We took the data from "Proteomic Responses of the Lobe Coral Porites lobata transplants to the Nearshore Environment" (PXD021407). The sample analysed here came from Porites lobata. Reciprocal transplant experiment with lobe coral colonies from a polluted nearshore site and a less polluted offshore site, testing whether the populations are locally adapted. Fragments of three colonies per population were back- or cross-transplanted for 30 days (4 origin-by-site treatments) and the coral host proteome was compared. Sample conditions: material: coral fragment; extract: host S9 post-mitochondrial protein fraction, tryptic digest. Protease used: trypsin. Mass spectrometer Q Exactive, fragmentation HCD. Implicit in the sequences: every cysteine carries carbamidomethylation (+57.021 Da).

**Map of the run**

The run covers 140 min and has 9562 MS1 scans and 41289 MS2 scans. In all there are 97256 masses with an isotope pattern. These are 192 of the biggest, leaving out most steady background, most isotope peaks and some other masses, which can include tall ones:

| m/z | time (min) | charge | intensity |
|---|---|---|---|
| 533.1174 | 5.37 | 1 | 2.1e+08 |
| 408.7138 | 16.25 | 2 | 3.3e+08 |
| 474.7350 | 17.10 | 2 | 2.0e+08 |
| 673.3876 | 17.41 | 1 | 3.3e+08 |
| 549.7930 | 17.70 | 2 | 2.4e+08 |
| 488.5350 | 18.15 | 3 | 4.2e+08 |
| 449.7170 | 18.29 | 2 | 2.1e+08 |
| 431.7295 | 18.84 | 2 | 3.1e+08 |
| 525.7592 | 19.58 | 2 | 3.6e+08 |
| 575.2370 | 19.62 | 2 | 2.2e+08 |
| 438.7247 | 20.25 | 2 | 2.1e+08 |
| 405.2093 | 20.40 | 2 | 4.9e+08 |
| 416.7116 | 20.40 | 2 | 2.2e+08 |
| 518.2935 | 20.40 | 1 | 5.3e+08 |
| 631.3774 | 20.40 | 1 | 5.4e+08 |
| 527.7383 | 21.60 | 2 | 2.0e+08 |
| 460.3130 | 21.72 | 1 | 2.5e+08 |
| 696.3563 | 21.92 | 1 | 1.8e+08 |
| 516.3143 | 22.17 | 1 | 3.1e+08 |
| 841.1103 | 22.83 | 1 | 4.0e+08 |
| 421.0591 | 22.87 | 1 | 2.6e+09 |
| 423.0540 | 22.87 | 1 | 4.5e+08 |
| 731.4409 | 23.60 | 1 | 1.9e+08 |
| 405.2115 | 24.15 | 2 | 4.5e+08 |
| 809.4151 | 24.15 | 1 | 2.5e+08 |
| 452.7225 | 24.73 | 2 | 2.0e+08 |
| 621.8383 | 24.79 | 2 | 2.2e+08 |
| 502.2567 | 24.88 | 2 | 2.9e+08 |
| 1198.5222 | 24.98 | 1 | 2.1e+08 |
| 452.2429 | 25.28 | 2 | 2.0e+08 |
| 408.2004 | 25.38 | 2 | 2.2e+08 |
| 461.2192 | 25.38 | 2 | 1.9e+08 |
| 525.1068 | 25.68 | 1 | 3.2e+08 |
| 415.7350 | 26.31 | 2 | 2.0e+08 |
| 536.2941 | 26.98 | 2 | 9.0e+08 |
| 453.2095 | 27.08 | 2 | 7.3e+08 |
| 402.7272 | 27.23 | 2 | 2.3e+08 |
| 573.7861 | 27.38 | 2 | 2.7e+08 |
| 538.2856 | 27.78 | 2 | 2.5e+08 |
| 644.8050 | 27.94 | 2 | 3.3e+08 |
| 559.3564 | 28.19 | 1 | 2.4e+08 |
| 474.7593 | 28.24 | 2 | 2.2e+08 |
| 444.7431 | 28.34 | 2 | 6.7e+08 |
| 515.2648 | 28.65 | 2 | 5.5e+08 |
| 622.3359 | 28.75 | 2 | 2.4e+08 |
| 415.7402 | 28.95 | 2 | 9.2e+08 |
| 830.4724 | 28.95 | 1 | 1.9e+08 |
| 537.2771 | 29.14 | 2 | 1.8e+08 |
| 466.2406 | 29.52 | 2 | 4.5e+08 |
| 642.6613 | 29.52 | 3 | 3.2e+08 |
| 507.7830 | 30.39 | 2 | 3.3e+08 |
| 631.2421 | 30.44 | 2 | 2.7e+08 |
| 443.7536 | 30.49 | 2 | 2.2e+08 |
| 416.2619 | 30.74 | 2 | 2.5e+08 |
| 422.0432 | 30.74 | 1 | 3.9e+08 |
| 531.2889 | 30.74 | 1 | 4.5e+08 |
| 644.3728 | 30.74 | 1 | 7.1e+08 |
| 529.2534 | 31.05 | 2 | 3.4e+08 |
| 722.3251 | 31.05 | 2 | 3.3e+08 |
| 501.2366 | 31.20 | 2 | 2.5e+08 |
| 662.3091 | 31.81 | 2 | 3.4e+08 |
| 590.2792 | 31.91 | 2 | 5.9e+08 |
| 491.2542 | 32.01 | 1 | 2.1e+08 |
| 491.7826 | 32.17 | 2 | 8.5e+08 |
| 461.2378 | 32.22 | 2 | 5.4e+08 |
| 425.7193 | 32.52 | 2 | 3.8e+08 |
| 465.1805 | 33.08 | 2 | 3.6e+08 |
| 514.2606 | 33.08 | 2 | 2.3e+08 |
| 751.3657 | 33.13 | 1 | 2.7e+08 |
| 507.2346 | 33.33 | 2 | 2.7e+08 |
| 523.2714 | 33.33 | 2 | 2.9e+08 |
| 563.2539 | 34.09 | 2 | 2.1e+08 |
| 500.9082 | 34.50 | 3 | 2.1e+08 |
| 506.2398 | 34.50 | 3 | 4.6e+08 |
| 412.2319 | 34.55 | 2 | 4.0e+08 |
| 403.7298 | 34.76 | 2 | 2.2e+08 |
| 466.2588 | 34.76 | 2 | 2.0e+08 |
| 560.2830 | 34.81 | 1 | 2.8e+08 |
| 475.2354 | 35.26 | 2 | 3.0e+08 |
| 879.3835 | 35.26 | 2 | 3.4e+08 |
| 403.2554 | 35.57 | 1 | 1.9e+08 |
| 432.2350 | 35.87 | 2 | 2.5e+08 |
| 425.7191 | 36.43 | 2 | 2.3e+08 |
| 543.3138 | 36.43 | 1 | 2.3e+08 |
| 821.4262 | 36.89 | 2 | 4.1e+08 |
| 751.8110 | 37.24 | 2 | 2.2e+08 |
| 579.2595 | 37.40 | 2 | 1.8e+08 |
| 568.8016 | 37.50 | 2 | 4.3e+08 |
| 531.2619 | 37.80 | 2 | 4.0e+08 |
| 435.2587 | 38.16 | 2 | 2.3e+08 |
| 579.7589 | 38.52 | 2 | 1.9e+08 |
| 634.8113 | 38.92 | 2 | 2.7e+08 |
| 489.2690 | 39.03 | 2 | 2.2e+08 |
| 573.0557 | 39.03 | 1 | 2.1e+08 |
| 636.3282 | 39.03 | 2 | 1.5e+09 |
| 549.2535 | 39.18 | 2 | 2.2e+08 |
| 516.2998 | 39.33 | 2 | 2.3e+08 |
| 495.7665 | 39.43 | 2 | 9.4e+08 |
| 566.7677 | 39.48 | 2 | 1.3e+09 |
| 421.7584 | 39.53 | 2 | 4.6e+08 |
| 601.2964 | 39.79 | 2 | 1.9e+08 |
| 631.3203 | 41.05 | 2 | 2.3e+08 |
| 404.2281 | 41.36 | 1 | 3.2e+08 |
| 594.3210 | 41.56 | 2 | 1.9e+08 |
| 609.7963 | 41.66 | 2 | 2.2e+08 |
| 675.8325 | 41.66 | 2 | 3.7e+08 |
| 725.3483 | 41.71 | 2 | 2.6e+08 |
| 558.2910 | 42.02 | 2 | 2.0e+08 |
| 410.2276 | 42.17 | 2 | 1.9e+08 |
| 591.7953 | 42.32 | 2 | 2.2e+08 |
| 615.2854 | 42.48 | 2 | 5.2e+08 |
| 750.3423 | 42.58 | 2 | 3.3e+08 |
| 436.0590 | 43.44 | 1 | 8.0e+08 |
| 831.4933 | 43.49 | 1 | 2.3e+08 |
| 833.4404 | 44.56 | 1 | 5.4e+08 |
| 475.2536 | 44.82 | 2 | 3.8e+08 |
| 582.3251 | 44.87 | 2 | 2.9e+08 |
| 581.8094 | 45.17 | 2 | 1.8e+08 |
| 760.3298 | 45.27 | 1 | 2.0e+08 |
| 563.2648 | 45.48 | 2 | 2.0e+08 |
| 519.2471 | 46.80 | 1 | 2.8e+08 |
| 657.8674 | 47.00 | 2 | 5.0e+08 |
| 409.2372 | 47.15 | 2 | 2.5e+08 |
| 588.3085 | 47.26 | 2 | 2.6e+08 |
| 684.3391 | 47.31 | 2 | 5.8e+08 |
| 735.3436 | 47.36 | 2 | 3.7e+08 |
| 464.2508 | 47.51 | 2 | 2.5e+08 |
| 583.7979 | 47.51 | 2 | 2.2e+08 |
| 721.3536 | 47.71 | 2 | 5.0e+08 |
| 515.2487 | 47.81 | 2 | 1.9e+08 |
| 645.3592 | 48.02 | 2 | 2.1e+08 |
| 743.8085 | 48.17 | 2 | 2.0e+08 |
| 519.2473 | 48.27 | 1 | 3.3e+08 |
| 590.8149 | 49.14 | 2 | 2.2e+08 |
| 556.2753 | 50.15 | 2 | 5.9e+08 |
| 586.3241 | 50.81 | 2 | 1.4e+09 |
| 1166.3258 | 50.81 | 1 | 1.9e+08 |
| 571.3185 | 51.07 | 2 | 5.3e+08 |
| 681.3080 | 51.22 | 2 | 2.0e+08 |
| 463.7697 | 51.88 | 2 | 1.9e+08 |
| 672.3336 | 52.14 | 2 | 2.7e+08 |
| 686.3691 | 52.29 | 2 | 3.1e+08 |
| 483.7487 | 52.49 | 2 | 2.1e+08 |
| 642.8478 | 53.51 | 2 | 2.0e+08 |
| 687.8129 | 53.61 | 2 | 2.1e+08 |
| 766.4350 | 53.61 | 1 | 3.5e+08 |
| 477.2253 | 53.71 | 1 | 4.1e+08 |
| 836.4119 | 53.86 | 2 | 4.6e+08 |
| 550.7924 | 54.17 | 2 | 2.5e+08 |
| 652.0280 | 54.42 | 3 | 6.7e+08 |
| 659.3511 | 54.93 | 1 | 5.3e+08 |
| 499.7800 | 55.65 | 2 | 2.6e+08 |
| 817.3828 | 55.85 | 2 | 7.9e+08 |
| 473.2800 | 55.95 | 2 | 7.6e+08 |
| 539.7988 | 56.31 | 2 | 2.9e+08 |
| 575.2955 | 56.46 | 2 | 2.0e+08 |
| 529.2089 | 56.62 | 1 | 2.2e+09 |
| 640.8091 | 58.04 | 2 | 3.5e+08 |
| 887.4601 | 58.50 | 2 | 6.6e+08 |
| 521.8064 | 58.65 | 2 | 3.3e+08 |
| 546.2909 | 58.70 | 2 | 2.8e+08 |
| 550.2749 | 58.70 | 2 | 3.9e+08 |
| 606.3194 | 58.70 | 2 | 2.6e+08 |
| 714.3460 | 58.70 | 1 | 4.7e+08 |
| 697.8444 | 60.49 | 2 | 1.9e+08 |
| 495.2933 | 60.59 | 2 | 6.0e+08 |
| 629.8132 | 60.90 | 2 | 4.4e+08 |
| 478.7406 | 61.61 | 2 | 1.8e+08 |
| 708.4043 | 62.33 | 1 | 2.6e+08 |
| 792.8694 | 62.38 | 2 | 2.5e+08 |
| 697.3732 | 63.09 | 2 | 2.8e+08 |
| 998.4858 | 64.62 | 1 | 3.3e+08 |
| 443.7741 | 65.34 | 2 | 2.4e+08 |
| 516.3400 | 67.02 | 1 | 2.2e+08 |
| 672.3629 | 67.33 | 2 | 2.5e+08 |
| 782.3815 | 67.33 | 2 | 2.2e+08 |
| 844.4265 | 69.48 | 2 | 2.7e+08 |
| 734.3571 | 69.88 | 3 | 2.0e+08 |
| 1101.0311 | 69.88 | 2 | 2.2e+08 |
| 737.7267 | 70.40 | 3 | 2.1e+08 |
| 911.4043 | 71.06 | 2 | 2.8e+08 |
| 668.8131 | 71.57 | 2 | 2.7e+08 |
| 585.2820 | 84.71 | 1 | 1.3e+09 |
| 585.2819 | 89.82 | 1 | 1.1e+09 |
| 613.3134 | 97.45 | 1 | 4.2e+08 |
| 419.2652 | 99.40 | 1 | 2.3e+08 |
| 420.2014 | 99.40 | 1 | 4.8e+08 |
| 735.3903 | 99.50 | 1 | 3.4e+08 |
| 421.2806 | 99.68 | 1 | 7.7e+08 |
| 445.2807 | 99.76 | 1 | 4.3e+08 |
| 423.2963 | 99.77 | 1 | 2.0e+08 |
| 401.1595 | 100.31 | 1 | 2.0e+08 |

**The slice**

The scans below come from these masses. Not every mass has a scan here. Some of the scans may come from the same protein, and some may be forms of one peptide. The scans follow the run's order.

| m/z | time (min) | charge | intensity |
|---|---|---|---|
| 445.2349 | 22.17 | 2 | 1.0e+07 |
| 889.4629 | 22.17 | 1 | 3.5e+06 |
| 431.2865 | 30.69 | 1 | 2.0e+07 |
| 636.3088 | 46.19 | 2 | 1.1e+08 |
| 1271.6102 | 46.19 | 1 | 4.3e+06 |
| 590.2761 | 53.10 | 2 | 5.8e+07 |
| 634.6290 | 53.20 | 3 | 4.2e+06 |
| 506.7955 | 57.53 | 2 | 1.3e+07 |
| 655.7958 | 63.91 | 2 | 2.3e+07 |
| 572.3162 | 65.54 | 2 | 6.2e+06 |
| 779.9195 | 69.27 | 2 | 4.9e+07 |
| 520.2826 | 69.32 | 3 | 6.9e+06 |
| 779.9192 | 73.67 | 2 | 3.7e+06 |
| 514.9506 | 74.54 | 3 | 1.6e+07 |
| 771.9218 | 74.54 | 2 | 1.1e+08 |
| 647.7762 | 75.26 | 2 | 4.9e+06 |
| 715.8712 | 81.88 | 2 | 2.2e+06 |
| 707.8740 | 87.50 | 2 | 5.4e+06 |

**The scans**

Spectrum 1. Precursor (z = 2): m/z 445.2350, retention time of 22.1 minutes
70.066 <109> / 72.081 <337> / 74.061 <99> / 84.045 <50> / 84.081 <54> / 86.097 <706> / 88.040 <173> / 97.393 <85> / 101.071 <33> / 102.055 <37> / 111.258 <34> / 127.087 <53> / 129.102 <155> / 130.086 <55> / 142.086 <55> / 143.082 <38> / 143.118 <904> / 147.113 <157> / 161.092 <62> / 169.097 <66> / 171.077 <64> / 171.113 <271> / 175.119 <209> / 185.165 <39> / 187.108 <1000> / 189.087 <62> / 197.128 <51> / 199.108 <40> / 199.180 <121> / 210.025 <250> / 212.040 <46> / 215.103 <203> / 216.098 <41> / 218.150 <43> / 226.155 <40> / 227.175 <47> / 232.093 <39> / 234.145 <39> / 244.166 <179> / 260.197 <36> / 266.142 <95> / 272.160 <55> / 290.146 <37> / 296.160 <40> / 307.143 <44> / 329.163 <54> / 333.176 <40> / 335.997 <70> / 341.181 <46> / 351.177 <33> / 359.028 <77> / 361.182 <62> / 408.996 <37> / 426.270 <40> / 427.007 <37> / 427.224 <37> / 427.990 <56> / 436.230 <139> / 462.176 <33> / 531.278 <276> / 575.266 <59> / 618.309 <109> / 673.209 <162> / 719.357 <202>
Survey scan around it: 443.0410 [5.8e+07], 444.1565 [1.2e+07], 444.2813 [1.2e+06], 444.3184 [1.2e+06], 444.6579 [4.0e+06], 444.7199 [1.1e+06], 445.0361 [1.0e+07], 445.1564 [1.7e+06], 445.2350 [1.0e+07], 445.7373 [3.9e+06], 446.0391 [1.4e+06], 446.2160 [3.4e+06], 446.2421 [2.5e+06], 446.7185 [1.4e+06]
Assigned peaks:
147.113 y1 +K
333.176 y3 +GE
531.278 y5 +PT
266.142 y5 2+
618.309 y6 +S
719.357 y7 +T
171.113 b2 +GL
272.160 b3 +T
129.102 y1-H2O
130.086 y1-NH3
351.177 y7-H2O 2+
341.181 b4-H2O
143.118 a2
244.166 a3
436.230 precursor-H2O 2+
161.092 int(TS-CO)
171.077 int(TS-H2O)
189.087 int(TS)
199.108 int(PT)
70.066 immonium P
74.061 immonium T
84.045 immonium E-H2O
84.081 immonium K-NH3
86.097 immonium L/I
102.055 immonium E
Call: GLTSPTGEK, high, 98%
From: phosphoenolpyruvate carboxykinase (GTP) (PLOB_00004381, A0ABN8QBF0)

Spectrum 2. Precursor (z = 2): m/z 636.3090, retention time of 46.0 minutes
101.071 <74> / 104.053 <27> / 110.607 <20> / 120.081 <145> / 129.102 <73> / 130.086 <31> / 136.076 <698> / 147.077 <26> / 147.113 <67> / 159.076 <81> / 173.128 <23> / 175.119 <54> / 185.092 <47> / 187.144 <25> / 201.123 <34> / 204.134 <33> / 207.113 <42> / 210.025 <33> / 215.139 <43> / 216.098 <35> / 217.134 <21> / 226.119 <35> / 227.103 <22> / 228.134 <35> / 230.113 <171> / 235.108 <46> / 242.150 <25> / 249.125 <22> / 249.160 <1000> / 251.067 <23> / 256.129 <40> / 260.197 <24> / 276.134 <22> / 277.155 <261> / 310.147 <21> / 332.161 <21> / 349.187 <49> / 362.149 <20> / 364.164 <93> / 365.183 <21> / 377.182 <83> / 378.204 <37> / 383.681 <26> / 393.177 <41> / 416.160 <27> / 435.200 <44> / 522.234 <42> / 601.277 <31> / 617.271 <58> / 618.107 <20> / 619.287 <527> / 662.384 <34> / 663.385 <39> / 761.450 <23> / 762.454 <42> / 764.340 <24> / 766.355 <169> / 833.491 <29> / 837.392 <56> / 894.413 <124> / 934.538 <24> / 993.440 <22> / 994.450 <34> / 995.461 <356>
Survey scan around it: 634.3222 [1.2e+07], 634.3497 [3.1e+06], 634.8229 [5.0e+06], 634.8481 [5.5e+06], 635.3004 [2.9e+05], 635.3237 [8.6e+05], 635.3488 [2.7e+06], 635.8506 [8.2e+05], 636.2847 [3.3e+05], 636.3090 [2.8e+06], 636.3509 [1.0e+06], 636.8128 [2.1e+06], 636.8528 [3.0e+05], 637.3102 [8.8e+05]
Assigned peaks:
147.113 y1 +K
204.134 y2 +G
364.164 y3 +C
435.200 y4 +A
522.234 y5 +S
619.287 y6 +P
310.147 y6 2+
766.355 y7 +F
383.681 y7 2+
837.392 y8 +A
894.413 y9 +G
995.461 y10 +T
277.155 b2 +YI
378.204 b3 +T
129.102 y1-H2O
130.086 y1-NH3
601.277 y6-H2O
249.160 a2
159.076 int(TG)
185.092 int(PS)
187.144 int(IT-CO)
215.139 int(IT)
230.113 int(TGA)
256.129 int(PSA)
276.134 int(GAF)
332.161 int(FPS)
377.182 int(TGAF)
416.160 int(PSAC)
120.081 immonium F
136.076 immonium Y
Call: YITGAFPSACGK, high, 99%
From: phosphoenolpyruvate carboxykinase (GTP) (PLOB_00004381, A0ABN8QBF0)

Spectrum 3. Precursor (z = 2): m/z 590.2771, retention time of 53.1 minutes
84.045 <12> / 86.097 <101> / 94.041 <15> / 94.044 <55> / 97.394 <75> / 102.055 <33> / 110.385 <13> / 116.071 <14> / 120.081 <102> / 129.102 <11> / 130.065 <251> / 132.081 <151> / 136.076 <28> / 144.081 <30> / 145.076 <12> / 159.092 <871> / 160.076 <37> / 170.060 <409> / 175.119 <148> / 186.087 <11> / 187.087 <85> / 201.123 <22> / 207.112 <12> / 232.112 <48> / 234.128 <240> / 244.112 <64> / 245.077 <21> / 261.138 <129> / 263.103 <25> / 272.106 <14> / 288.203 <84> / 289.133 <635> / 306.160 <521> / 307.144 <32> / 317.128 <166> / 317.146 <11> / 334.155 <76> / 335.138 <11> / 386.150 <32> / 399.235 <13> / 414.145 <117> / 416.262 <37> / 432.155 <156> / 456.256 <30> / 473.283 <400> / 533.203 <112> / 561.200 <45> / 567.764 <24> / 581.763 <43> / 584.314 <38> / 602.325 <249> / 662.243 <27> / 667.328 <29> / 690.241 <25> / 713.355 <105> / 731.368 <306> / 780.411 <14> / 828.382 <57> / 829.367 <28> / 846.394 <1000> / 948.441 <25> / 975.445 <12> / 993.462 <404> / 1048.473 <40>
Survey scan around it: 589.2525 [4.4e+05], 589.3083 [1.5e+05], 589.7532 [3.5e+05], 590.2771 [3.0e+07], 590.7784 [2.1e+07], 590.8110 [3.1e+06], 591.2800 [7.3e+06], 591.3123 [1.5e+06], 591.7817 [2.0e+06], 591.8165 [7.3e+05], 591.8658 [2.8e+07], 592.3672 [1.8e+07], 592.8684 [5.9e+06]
Assigned peaks:
175.119 y1 +R
288.203 y2 +L
416.262 y3 +Q
473.283 y4 +G
602.325 y5 +E
731.368 y6 +E
846.394 y7 +D
993.462 y8 +F
334.155 b2 +WF
399.235 y3-NH3
456.256 y4-NH3
584.314 y5-H2O
713.355 y6-H2O
828.382 y7-H2O
829.367 y7-NH3
975.445 y8-H2O
306.160 a2
581.763 precursor-NH3 2+
186.087 int(GQ)
245.077 int(DE)
263.103 int(FD)
84.045 immonium E-H2O
86.097 immonium L/I
102.055 immonium E
120.081 immonium F
159.092 immonium W
Call: WFDEEGQLR, high, 99%
From: phosphoenolpyruvate carboxykinase (GTP) (PLOB_00004381, A0ABN8QBF0)

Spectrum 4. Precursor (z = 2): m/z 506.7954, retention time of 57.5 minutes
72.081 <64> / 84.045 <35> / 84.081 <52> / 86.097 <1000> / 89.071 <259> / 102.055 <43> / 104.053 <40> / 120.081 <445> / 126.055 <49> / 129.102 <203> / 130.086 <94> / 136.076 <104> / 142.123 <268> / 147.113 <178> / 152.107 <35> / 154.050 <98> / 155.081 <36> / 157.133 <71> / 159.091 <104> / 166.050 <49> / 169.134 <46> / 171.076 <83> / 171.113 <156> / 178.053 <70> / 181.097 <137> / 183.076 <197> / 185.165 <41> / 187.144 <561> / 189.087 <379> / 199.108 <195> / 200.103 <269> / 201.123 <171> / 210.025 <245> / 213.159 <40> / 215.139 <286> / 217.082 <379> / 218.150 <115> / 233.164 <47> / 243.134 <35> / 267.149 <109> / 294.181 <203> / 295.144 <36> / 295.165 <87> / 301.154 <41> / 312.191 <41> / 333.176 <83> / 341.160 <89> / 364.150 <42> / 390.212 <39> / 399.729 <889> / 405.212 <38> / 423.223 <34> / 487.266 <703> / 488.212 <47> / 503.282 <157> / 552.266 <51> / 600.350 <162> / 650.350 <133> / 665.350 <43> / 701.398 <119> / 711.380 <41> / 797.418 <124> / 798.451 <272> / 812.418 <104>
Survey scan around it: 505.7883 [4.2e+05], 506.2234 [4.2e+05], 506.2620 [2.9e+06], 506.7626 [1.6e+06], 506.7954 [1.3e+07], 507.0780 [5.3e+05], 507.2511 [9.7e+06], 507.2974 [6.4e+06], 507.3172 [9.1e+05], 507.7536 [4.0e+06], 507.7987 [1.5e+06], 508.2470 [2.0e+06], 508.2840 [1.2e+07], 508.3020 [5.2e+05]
Assigned peaks:
147.113 y1 +K
390.212 y3 +GW
487.266 y4 +P
600.350 y5 +I
701.398 y6 +T
798.451 y7 +P
399.729 y7 2+
215.139 b2 +IT
312.191 b3 +P
129.102 y1-H2O
130.086 y1-NH3
294.181 b3-H2O
187.144 a2
155.081 int(PG)
171.113 int(TP-CO)
181.097 int(TP-H2O)
199.108 int(TP)
341.160 int(PGW)
84.081 immonium K-NH3
86.097 immonium L/I
159.091 immonium W
Call: ITPTIPGWK, high, 99%
From: phosphoenolpyruvate carboxykinase (GTP) (PLOB_00004381, A0ABN8QBF0)

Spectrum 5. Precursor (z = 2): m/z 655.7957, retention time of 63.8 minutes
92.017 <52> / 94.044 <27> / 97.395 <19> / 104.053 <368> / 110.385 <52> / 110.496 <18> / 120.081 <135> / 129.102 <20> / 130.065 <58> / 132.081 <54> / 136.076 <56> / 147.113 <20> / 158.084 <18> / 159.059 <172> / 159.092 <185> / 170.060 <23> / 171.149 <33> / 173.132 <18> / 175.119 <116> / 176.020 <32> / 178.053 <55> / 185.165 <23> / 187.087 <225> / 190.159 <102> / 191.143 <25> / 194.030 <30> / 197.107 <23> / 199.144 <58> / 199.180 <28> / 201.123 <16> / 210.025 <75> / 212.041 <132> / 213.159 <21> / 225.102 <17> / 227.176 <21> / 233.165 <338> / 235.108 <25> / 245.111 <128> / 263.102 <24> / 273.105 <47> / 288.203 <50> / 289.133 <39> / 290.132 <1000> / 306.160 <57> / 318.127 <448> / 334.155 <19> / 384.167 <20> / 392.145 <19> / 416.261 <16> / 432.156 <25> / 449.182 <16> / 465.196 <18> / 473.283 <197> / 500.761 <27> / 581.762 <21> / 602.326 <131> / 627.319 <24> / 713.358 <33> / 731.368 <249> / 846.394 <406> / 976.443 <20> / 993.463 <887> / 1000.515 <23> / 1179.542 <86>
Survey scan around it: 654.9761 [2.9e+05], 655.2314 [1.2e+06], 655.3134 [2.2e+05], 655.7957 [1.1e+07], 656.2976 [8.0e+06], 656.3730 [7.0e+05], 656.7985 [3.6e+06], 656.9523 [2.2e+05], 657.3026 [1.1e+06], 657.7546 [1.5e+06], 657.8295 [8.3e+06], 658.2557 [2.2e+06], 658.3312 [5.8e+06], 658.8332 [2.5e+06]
Against scan 3, the neutral mass is about 131.04 Da heavier. The peaks in common include that scan's y1, y2, y3, y4, y5, y6, y7 and y8. Moved by the same mass: that scan's b2 to 465.196 (b3 here).
Assigned peaks:
175.119 y1 +R
288.203 y2 +L
416.261 y3 +Q
473.283 y4 +G
602.326 y5 +E
731.368 y6 +E
846.394 y7 +D
993.463 y8 +F
1179.542 y9 +W
318.127 b2 +MW
465.196 b3 +F
713.358 y6-H2O
976.443 y8-NH3
581.762 y9-NH3 2+
290.132 a2
235.108 int(FD-CO)
263.102 int(FD)
306.160 int(WF-CO)
334.155 int(WF)
392.145 int(FDE)
449.182 int(WFD)
104.053 immonium M
120.081 immonium F
159.092 immonium W
Call: MWFDEEGQLR, high, 99%
From: phosphoenolpyruvate carboxykinase (GTP) (PLOB_00004381, A0ABN8QBF0)

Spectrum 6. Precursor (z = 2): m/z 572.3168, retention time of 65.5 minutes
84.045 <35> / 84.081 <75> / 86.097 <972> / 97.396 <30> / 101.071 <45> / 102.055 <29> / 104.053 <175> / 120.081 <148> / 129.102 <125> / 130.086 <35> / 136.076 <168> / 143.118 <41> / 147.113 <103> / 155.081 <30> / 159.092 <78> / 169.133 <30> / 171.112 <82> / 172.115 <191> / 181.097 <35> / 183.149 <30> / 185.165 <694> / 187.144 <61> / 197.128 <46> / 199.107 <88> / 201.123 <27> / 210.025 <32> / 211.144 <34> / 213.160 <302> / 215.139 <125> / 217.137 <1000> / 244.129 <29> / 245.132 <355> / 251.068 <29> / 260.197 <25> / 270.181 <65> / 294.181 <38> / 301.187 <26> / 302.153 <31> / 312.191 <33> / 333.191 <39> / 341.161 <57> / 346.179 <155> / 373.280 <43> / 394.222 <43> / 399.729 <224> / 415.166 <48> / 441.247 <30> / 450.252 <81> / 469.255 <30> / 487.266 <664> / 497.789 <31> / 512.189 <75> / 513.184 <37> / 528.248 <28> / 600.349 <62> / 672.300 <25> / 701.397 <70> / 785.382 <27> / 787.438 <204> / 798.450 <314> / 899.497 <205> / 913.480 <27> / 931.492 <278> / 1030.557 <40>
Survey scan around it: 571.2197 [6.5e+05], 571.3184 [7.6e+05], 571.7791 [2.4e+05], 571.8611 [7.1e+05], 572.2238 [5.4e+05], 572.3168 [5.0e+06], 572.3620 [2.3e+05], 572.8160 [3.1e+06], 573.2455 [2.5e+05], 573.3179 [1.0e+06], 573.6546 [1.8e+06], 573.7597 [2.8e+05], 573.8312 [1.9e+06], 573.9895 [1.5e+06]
Relative to scan 4, this peptide measures about 131.04 Da heavier. Shared peaks include that scan's y1, y4, y5, y6, y7 and y7 2+. Shifted by that mass: that scan's b2 to 346.179 (b3 here).
Assigned peaks:
147.113 y1 +K
333.191 y2 +W
487.266 y4 +PG
600.349 y5 +I
701.397 y6 +T
798.450 y7 +P
399.729 y7 2+
899.497 y8 +T
450.252 y8 2+
245.132 b2 +MI
346.179 b3 +T
129.102 y1-H2O
130.086 y1-NH3
469.255 y4-H2O
441.247 y8-H2O 2+
497.789 y9-H2O 2+
217.137 a2
155.081 int(PG)
171.112 int(TP-CO)
181.097 int(TP-H2O)
183.149 int(IP-CO)
187.144 int(IT-CO)
197.128 int(IT-H2O)
199.107 int(TP)
211.144 int(IP)
215.139 int(IT)
294.181 int(ITP-H2O)
312.191 int(ITP)
341.161 int(PGW)
84.081 immonium K-NH3
86.097 immonium L/I
104.053 immonium M
159.092 immonium W
Call: MITPTIPGWK, high, 99%
From: phosphoenolpyruvate carboxykinase (GTP) (PLOB_00004381, A0ABN8QBF0)

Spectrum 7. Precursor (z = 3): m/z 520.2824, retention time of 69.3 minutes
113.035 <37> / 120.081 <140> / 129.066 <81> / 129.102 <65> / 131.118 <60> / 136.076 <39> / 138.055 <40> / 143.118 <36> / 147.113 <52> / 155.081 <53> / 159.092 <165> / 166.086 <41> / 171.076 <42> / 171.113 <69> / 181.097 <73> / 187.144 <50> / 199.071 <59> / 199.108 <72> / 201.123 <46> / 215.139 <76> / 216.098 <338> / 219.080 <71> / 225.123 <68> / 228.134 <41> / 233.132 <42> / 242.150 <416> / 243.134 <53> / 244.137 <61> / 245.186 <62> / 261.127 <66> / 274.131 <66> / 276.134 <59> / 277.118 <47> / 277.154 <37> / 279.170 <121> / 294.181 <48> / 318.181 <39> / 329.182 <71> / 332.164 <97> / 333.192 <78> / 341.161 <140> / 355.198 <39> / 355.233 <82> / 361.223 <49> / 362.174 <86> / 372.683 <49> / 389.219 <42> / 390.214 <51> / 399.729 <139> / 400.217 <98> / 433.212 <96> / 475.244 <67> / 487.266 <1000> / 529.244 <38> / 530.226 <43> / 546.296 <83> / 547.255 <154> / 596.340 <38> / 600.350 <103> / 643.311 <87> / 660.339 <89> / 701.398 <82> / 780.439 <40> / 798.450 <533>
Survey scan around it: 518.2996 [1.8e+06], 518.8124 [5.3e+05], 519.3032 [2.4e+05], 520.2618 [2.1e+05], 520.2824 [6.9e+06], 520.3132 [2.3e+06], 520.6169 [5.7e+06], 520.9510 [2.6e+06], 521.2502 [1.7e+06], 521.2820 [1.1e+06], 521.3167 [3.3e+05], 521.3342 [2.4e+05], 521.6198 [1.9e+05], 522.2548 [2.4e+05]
Compared with scan 6, the neutral mass is about 415.21 Da heavier. Shared peaks include that scan's y1, y2, y4, y5, y6, y7 and y7 2+. Shifted by that mass: scan 6's b2 to 660.339 (b6 here).
Assigned peaks:
147.113 y1 +K
333.192 y2 +W
390.214 y3 +G
487.266 y4 +P
244.137 y4 2+
600.350 y5 +I
701.398 y6 +T
798.450 y7 +P
399.729 y7 2+
216.098 b2 +TN
329.182 b3 +L
400.217 b4 +A
547.255 b5 +M[Oxidation]
660.339 b6 +I
129.102 y1-H2O
780.439 y7-H2O
199.071 b2-NH3
529.244 b5-H2O
530.226 b5-NH3
596.340 b6-CH4SO
643.311 b6-NH3
155.081 int(PG)
171.113 int(TP-CO)
181.097 int(TP-H2O)
187.144 int(IT-CO)
199.108 int(TP)
215.139 int(IT)
219.080 int(AM[Oxidation])
228.134 int(NL)
233.132 int(M[Oxidation]I-CO)
261.127 int(M[Oxidation]I)
332.164 int(LAM[Oxidation])
341.161 int(PGW)
362.174 int(M[Oxidation]IT)
433.212 int(AM[Oxidation]IT)
159.092 immonium W
Call: TNLAM[Oxidation]ITPTIPGWK, high, 99%
From: phosphoenolpyruvate carboxykinase (GTP) (PLOB_00004381, A0ABN8QBF0)

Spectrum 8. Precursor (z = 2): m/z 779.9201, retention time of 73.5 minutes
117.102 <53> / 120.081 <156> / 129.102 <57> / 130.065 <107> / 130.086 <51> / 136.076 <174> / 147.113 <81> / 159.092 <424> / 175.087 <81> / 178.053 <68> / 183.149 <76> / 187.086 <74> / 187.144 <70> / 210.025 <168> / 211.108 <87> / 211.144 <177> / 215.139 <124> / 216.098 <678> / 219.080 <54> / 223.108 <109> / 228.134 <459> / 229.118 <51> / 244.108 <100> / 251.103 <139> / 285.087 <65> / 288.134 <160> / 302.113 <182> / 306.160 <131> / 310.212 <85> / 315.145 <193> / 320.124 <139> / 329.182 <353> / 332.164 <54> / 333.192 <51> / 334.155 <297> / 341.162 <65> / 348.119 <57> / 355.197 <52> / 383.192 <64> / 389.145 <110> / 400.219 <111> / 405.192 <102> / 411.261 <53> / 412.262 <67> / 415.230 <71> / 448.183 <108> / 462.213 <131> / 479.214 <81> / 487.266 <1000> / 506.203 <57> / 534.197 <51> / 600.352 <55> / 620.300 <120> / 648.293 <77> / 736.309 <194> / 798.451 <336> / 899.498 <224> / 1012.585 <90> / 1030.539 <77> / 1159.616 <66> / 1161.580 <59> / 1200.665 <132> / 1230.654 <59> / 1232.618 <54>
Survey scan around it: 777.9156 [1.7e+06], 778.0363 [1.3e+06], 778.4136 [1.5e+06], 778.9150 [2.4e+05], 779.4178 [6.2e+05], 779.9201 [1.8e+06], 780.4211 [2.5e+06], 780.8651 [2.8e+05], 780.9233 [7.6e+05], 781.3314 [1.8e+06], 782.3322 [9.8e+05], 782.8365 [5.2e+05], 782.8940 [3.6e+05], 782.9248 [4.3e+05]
Same neutral mass as scan 7, in a different charge state, but 4 min later. Shared peaks include scan 7's b2, b3, b4, y1, y2, y4, y5 and y7.
Assigned peaks:
147.113 y1 +K
333.192 y2 +W
487.266 y4 +PG
600.352 y5 +I
798.451 y7 +PT
899.498 y8 +T
1012.585 y9 +I
1159.616 y10 +M[Oxidation]
1230.654 y11 +A
216.098 b2 +TN
329.182 b3 +L
400.219 b4 +A
129.102 y1-H2O
130.086 y1-NH3
383.192 b4-NH3
183.149 int(IP-CO)
187.144 int(IT-CO)
211.144 int(IP)
215.139 int(IT)
219.080 int(AM[Oxidation])
228.134 int(NL)
244.108 int(GW)
332.164 int(LAM[Oxidation])
341.162 int(PGW)
159.092 immonium W
Call: TNLAM[Oxidation]ITPTIPGWK, high, 99%
From: phosphoenolpyruvate carboxykinase (GTP) (PLOB_00004381, A0ABN8QBF0)

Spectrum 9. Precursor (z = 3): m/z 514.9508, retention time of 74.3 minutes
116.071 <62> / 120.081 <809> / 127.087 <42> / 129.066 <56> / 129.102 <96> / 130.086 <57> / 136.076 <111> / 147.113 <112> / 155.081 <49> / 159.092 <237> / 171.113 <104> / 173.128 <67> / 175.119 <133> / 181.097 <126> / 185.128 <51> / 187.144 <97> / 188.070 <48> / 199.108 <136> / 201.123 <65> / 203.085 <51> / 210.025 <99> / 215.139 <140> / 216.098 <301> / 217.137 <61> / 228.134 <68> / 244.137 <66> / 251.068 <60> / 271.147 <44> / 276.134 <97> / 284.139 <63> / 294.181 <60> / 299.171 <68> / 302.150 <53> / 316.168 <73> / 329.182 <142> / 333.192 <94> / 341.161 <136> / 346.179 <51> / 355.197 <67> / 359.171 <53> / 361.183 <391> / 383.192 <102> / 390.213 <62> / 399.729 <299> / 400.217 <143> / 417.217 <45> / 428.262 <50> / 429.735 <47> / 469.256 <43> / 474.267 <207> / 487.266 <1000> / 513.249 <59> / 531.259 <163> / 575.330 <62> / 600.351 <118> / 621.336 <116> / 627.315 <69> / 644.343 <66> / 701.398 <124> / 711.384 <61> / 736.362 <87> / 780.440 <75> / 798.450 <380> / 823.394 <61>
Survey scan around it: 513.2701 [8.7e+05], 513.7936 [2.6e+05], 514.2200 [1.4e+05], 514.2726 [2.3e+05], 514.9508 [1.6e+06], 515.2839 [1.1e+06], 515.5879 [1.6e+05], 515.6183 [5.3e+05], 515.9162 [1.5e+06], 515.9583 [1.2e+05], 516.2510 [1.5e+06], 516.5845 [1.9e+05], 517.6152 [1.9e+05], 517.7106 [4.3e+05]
Relative to scan 7, the neutral mass is about 15.99 Da lighter. The peaks in common include scan 7's y2, y3, y4, y4 2+, y5, y6, y7 and y7 2+. Moved by the same mass: scan 7's b5 to 531.259, b6 to 644.343.
Assigned peaks:
147.113 y1 +K
333.192 y2 +W
390.213 y3 +G
487.266 y4 +P
244.137 y4 2+
600.351 y5 +I
701.398 y6 +T
798.450 y7 +P
399.729 y7 2+
216.098 b2 +TN
329.182 b3 +L
400.217 b4 +A
531.259 b5 +M
644.343 b6 +I
129.102 y1-H2O
130.086 y1-NH3
316.168 y2-NH3
469.256 y4-H2O
780.440 y7-H2O
383.192 b4-NH3
513.249 b5-H2O
627.315 b6-NH3
127.087 int(PG-CO)
155.081 int(PG)
171.113 int(TP-CO)
181.097 int(TP-H2O)
185.128 int(LA)
187.144 int(IT-CO)
199.108 int(TP)
203.085 int(AM)
215.139 int(IT)
228.134 int(NL)
299.171 int(NLA)
341.161 int(PGW)
346.179 int(MIT)
417.217 int(AMIT)
159.092 immonium W
Call: TNLAMITPTIPGWK, high, 99%
From: phosphoenolpyruvate carboxykinase (GTP) (PLOB_00004381, A0ABN8QBF0)

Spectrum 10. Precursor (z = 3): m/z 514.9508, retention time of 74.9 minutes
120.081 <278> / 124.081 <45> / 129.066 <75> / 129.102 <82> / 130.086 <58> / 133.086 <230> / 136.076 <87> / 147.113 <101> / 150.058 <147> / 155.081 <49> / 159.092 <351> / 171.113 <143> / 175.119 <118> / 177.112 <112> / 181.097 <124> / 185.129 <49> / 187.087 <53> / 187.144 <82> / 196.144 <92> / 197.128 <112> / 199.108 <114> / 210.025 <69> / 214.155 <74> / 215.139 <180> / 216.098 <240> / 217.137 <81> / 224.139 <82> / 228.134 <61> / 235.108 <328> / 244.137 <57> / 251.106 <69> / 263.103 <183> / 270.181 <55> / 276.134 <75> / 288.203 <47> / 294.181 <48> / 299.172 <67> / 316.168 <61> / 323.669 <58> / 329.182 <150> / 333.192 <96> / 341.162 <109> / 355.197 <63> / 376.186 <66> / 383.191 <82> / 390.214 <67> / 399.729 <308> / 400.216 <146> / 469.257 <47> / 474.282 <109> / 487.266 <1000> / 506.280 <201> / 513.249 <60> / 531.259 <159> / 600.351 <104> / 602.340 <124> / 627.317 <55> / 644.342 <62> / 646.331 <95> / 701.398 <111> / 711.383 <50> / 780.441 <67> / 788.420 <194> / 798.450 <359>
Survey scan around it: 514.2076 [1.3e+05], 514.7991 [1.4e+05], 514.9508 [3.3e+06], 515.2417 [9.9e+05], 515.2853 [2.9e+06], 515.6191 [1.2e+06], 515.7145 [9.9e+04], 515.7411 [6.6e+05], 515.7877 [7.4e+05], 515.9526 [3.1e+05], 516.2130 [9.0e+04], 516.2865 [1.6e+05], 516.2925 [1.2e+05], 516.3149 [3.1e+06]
The same precursor as scan 9. Shared peaks include that scan's y2, y3, y4, y4 2+, y5, y6, y7 and y7 2+.
Assigned peaks:
147.113 y1 +K
333.192 y2 +W
390.214 y3 +G
487.266 y4 +P
244.137 y4 2+
600.351 y5 +I
701.398 y6 +T
798.450 y7 +P
399.729 y7 2+
216.098 b2 +TN
329.182 b3 +L
400.216 b4 +A
531.259 b5 +M
644.342 b6 +I
129.102 y1-H2O
130.086 y1-NH3
316.168 y2-NH3
469.257 y4-H2O
780.441 y7-H2O
383.191 b4-NH3
513.249 b5-H2O
627.317 b6-NH3
155.081 int(PG)
171.113 int(TP-CO)
181.097 int(TP-H2O)
185.129 int(LA)
187.144 int(IT-CO)
197.128 int(IT-H2O)
199.108 int(TP)
215.139 int(IT)
228.134 int(NL)
299.172 int(NLA)
341.162 int(PGW)
159.092 immonium W
Call: TNLAMITPTIPGWK, high, 99%
From: phosphoenolpyruvate carboxykinase (GTP) (PLOB_00004381, A0ABN8QBF0)

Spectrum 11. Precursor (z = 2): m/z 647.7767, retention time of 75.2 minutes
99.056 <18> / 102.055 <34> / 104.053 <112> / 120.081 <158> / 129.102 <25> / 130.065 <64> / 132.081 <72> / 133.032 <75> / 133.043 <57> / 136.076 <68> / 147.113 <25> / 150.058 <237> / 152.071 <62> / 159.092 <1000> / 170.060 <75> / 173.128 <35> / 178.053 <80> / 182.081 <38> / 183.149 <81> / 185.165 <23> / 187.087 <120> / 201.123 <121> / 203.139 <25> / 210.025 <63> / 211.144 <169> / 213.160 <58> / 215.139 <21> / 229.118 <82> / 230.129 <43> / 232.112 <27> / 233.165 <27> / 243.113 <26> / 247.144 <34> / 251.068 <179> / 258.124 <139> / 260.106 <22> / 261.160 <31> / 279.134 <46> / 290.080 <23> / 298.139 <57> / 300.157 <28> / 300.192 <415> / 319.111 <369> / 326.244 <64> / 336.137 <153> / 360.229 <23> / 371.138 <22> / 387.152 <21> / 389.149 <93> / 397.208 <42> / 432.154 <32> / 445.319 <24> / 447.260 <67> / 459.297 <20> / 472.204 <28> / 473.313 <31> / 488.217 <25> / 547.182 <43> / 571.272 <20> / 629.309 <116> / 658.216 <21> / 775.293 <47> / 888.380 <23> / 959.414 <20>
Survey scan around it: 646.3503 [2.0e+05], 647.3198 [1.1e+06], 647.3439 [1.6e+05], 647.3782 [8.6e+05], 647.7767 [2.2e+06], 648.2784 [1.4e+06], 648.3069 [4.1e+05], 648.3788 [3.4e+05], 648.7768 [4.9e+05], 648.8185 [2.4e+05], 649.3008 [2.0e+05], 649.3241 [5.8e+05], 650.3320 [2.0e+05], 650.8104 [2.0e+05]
Assigned peaks:
150.058 y1 +M
336.137 y2 +W
229.118 b2 +VE
389.149 b3 +C
488.217 b4 +V
775.293 b7 +GDD
888.380 b8 +I
959.414 b9 +A
371.138 b3-H2O
201.123 a2
300.157 int(DIA)
387.152 int(VGDD)
432.154 int(CVGD)
102.055 immonium E
104.053 immonium M
133.043 immonium C(cam)
159.092 immonium W
Call: VECVGDDIAWM, high, 99%
From: phosphoenolpyruvate carboxykinase (GTP) (PLOB_00004381, A0ABN8QBF0)

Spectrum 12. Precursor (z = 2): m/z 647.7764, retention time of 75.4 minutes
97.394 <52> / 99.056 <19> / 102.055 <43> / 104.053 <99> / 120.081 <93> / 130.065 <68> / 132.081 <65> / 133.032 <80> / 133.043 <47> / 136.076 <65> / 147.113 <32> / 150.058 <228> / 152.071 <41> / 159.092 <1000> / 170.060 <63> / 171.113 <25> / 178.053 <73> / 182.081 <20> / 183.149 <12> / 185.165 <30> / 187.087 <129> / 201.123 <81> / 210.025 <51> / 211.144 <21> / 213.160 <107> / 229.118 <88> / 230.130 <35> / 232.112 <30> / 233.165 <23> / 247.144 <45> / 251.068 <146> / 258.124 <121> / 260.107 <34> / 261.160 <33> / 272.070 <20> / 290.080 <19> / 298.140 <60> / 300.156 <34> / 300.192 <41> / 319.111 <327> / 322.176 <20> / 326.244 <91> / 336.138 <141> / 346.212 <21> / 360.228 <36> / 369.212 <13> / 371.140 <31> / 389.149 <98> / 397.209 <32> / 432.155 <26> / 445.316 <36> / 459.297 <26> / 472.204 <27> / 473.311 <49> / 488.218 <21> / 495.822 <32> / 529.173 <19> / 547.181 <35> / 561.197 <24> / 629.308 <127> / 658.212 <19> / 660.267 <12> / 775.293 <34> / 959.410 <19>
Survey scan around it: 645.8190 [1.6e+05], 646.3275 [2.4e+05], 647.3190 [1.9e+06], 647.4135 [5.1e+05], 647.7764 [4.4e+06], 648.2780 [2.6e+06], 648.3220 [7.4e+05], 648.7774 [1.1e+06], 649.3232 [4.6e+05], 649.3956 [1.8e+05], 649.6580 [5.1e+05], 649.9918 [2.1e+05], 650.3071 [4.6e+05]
Same precursor as scan 11 and at about the same time. Recurring here: scan 11's b2, b3, b4, b7, b9, y1 and y2.
Assigned peaks:
150.058 y1 +M
336.138 y2 +W
229.118 b2 +VE
389.149 b3 +C
488.218 b4 +V
660.267 b6 +GD
775.293 b7 +D
959.410 b9 +IA
371.140 b3-H2O
201.123 a2
230.130 int(AW-CO)
232.112 int(CV-CO)
258.124 int(AW)
260.107 int(CV)
272.070 int(EC-H2O)
290.080 int(EC)
300.156 int(DIA)
432.155 int(CVGD)
102.055 immonium E
104.053 immonium M
133.043 immonium C(cam)
159.092 immonium W
Call: VECVGDDIAWM, high, 99%
From: phosphoenolpyruvate carboxykinase (GTP) (PLOB_00004381, A0ABN8QBF0)

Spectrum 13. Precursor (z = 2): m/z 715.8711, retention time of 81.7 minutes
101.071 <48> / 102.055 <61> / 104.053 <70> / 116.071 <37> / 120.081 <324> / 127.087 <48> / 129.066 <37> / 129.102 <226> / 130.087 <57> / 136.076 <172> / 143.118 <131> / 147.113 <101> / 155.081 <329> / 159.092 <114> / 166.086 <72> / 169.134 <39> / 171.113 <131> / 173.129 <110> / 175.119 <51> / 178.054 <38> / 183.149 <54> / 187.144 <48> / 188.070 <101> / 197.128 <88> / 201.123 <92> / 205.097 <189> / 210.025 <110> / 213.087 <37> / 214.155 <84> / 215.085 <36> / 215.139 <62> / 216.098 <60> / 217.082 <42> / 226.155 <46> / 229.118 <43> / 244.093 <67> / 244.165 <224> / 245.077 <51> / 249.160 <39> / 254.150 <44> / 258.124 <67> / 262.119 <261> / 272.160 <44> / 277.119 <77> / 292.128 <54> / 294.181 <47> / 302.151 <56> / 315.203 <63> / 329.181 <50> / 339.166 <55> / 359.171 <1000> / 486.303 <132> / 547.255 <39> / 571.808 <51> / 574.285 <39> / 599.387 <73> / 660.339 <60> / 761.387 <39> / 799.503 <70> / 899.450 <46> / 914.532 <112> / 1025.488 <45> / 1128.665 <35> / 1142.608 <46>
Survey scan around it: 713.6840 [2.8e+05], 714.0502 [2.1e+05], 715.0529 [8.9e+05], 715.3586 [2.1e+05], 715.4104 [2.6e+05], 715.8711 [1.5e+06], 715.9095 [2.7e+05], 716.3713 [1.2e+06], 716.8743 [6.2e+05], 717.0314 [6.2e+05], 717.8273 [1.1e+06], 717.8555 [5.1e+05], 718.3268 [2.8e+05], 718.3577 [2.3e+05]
Relative to scan 7, the neutral mass is about 128.10 Da lighter. Shared peaks include scan 7's b2, b3, b5 and b6. Moved by the same mass: scan 7's y2 to 205.097 (y1 here), y3 to 262.119 (y2 here), y4 to 359.171 (y3 here).
Assigned peaks:
205.097 y1 +W
262.119 y2 +G
359.171 y3 +P
216.098 b2 +TN
329.181 b3 +L
547.255 b5 +AM[Oxidation]
660.339 b6 +I
761.387 b7 +T
104.053 immonium M
159.092 immonium W
Call: TNLAM[Oxidation]ITPTIPGW, high, 99%
From: phosphoenolpyruvate carboxykinase (GTP) (PLOB_00004381, A0ABN8QBF0)

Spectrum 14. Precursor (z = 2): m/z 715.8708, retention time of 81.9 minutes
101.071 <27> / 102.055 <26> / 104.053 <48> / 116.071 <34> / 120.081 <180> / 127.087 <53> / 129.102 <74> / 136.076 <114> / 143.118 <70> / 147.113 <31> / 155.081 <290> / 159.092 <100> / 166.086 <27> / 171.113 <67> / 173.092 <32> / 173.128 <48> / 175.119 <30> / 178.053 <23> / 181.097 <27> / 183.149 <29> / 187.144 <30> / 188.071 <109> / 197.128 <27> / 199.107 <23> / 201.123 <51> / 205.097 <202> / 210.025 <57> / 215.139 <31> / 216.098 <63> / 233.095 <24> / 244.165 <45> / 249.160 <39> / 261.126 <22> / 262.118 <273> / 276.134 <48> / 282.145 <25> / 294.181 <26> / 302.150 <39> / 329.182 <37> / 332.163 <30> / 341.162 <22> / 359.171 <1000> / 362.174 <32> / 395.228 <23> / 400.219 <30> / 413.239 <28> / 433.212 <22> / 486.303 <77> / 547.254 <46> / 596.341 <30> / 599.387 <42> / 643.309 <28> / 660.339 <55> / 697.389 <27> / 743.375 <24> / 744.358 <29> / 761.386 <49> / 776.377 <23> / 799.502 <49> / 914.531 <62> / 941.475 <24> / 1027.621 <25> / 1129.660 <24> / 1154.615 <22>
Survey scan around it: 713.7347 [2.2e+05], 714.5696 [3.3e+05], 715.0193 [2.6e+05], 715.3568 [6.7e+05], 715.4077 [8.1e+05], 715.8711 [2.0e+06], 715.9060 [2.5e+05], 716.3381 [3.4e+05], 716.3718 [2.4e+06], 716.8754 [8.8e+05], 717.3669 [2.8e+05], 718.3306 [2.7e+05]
Same precursor as scan 13 and at about the same time. Shared peaks include that scan's b2, b3, b5, b6, b7, y1, y2 and y3.
Assigned peaks:
205.097 y1 +W
262.118 y2 +G
359.171 y3 +P
216.098 b2 +TN
329.182 b3 +L
400.219 b4 +A
547.254 b5 +M[Oxidation]
660.339 b6 +I
761.386 b7 +T
341.162 y3-H2O
596.341 b6-CH4SO
643.309 b6-NH3
697.389 b7-CH4SO
743.375 b7-H2O
744.358 b7-NH3
941.475 b9-H2O
127.087 int(PG-CO)
155.081 int(PG)
171.113 int(TP-CO)
181.097 int(TP-H2O)
187.144 int(IT-CO)
197.128 int(IT-H2O)
199.107 int(TP)
215.139 int(IT)
261.126 int(M[Oxidation]I)
332.163 int(LAM[Oxidation])
362.174 int(M[Oxidation]IT)
413.239 int(ITPT)
433.212 int(AM[Oxidation]IT)
104.053 immonium M
159.092 immonium W
Call: TNLAM[Oxidation]ITPTIPGW, high, 99%
From: phosphoenolpyruvate carboxykinase (GTP) (PLOB_00004381, A0ABN8QBF0)

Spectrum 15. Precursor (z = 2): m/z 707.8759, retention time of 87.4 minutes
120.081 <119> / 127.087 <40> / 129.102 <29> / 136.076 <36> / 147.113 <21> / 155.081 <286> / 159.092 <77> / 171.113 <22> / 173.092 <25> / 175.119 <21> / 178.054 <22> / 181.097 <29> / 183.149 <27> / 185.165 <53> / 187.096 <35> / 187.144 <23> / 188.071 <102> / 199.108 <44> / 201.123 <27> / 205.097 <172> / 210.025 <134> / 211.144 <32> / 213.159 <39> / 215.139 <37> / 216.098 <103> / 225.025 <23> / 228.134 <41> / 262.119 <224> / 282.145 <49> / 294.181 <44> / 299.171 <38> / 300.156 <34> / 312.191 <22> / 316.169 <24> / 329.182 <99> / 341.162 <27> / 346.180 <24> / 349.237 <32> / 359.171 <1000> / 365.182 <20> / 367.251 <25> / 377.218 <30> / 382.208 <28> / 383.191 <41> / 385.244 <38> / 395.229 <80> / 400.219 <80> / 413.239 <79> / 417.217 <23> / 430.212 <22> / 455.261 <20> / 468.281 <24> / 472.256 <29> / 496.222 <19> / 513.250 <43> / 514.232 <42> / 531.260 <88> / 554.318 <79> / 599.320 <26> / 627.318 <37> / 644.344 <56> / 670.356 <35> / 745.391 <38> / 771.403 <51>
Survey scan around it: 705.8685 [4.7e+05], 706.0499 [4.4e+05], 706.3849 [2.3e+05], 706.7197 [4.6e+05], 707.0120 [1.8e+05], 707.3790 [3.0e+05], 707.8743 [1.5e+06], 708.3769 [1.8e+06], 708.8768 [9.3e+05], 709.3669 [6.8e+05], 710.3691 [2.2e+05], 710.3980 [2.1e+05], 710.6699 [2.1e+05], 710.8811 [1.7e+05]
Compared with scan 14, the neutral mass is about 15.99 Da lighter. The peaks in common include that scan's b2, b3, b4, y1, y2 and y3. Moved by the same mass: scan 14's b5 to 531.260, b6 to 644.344, b7 to 745.391.
Assigned peaks:
205.097 y1 +W
262.119 y2 +G
359.171 y3 +P
472.256 y4 +I
670.356 y6 +PT
771.403 y7 +T
216.098 b2 +TN
329.182 b3 +L
400.219 b4 +A
531.260 b5 +M
644.344 b6 +I
745.391 b7 +T
341.162 y3-H2O
382.208 b4-H2O
383.191 b4-NH3
513.250 b5-H2O
514.232 b5-NH3
627.318 b6-NH3
127.087 int(PG-CO)
155.081 int(PG)
171.113 int(TP-CO)
181.097 int(TP-H2O)
183.149 int(IP-CO)
187.144 int(IT-CO)
199.108 int(TP)
211.144 int(IP)
215.139 int(IT)
228.134 int(NL)
282.145 int(TPT-H2O)
294.181 int(ITP-H2O)
299.171 int(NLA)
300.156 int(TPT)
312.191 int(ITP)
316.169 int(LAM)
346.180 int(MIT)
413.239 int(ITPT)
417.217 int(AMIT)
430.212 int(NLAM)
159.092 immonium W
Call: TNLAMITPTIPGW, high, 99%
From: phosphoenolpyruvate carboxykinase (GTP) (PLOB_00004381, A0ABN8QBF0)

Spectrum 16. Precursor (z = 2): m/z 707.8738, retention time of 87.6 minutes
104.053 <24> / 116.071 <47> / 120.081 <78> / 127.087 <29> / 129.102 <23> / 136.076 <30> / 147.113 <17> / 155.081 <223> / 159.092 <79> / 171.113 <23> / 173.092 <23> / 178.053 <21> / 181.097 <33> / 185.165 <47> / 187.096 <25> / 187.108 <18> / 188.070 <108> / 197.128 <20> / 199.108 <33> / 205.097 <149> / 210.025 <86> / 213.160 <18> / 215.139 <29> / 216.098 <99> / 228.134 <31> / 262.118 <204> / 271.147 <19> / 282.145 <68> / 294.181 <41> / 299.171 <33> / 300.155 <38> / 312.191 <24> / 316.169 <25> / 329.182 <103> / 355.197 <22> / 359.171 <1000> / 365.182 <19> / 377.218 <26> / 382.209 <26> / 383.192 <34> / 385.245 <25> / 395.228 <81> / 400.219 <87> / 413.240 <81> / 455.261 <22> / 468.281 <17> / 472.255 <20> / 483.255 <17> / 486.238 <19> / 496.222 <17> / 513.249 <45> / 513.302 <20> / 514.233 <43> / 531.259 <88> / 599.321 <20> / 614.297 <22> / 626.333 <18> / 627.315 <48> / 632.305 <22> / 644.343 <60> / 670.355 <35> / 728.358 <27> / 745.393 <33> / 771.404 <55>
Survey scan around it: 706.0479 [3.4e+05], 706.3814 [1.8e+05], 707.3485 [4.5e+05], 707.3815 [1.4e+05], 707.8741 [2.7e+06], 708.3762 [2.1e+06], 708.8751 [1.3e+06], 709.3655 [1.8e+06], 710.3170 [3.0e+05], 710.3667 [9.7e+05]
Same precursor as scan 15 and at about the same time. Shared peaks include scan 15's b6, b7, y1, y2, y3, y4, y6 and y7.
Assigned peaks:
205.097 y1 +W
262.118 y2 +G
359.171 y3 +P
472.255 y4 +I
670.355 y6 +PT
771.404 y7 +T
216.098 b2 +TN
329.182 b3 +L
400.219 b4 +A
531.259 b5 +M
644.343 b6 +I
745.393 b7 +T
382.209 b4-H2O
383.192 b4-NH3
513.249 b5-H2O
514.233 b5-NH3
626.333 b6-H2O
627.315 b6-NH3
728.358 b7-NH3
127.087 int(PG-CO)
155.081 int(PG)
171.113 int(TP-CO)
181.097 int(TP-H2O)
197.128 int(IT-H2O)
199.108 int(TP)
215.139 int(IT)
228.134 int(NL)
282.145 int(TPT-H2O)
294.181 int(ITP-H2O)
299.171 int(NLA)
300.155 int(TPT)
312.191 int(ITP)
316.169 int(LAM)
413.240 int(ITPT)
104.053 immonium M
159.092 immonium W
Call: TNLAMITPTIPGW, high, 99%
From: phosphoenolpyruvate carboxykinase (GTP) (PLOB_00004381, A0ABN8QBF0)

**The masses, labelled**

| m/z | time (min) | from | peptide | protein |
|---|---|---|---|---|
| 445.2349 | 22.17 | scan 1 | GLTSPTGEK | phosphoenolpyruvate carboxykinase (GTP) (A0ABN8QBF0) |
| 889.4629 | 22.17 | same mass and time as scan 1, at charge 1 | GLTSPTGEK | phosphoenolpyruvate carboxykinase (GTP) (A0ABN8QBF0) |
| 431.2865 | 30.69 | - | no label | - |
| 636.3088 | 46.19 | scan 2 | YITGAFPSACGK | phosphoenolpyruvate carboxykinase (GTP) (A0ABN8QBF0) |
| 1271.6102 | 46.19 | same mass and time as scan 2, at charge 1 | YITGAFPSACGK | phosphoenolpyruvate carboxykinase (GTP) (A0ABN8QBF0) |
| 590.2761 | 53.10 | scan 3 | WFDEEGQLR | phosphoenolpyruvate carboxykinase (GTP) (A0ABN8QBF0) |
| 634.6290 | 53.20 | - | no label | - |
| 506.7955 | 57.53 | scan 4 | ITPTIPGWK | phosphoenolpyruvate carboxykinase (GTP) (A0ABN8QBF0) |
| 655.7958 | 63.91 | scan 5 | MWFDEEGQLR | phosphoenolpyruvate carboxykinase (GTP) (A0ABN8QBF0) |
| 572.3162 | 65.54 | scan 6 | MITPTIPGWK | phosphoenolpyruvate carboxykinase (GTP) (A0ABN8QBF0) |
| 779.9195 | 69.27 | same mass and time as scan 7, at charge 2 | TNLAM[Oxidation]ITPTIPGWK | phosphoenolpyruvate carboxykinase (GTP) (A0ABN8QBF0) |
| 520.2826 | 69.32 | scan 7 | TNLAM[Oxidation]ITPTIPGWK | phosphoenolpyruvate carboxykinase (GTP) (A0ABN8QBF0) |
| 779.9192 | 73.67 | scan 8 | TNLAM[Oxidation]ITPTIPGWK | phosphoenolpyruvate carboxykinase (GTP) (A0ABN8QBF0) |
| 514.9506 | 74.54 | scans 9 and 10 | TNLAMITPTIPGWK | phosphoenolpyruvate carboxykinase (GTP) (A0ABN8QBF0) |
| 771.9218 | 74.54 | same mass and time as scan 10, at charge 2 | TNLAMITPTIPGWK | phosphoenolpyruvate carboxykinase (GTP) (A0ABN8QBF0) |
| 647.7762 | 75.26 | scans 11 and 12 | VECVGDDIAWM | phosphoenolpyruvate carboxykinase (GTP) (A0ABN8QBF0) |
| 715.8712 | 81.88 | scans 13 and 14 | TNLAM[Oxidation]ITPTIPGW | phosphoenolpyruvate carboxykinase (GTP) (A0ABN8QBF0) |
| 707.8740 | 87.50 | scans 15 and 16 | TNLAMITPTIPGW | phosphoenolpyruvate carboxykinase (GTP) (A0ABN8QBF0) |

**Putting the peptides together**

- Scans 1, 2, 3, 4, 5, 6, 7, 8, 9, 10, 11, 12, 13, 14, 15 and 16: 9 peptides of phosphoenolpyruvate carboxykinase (GTP) (PLOB_00004381, A0ABN8QBF0). These scans cover residues 265-273 and 275-320 of its 626 residues.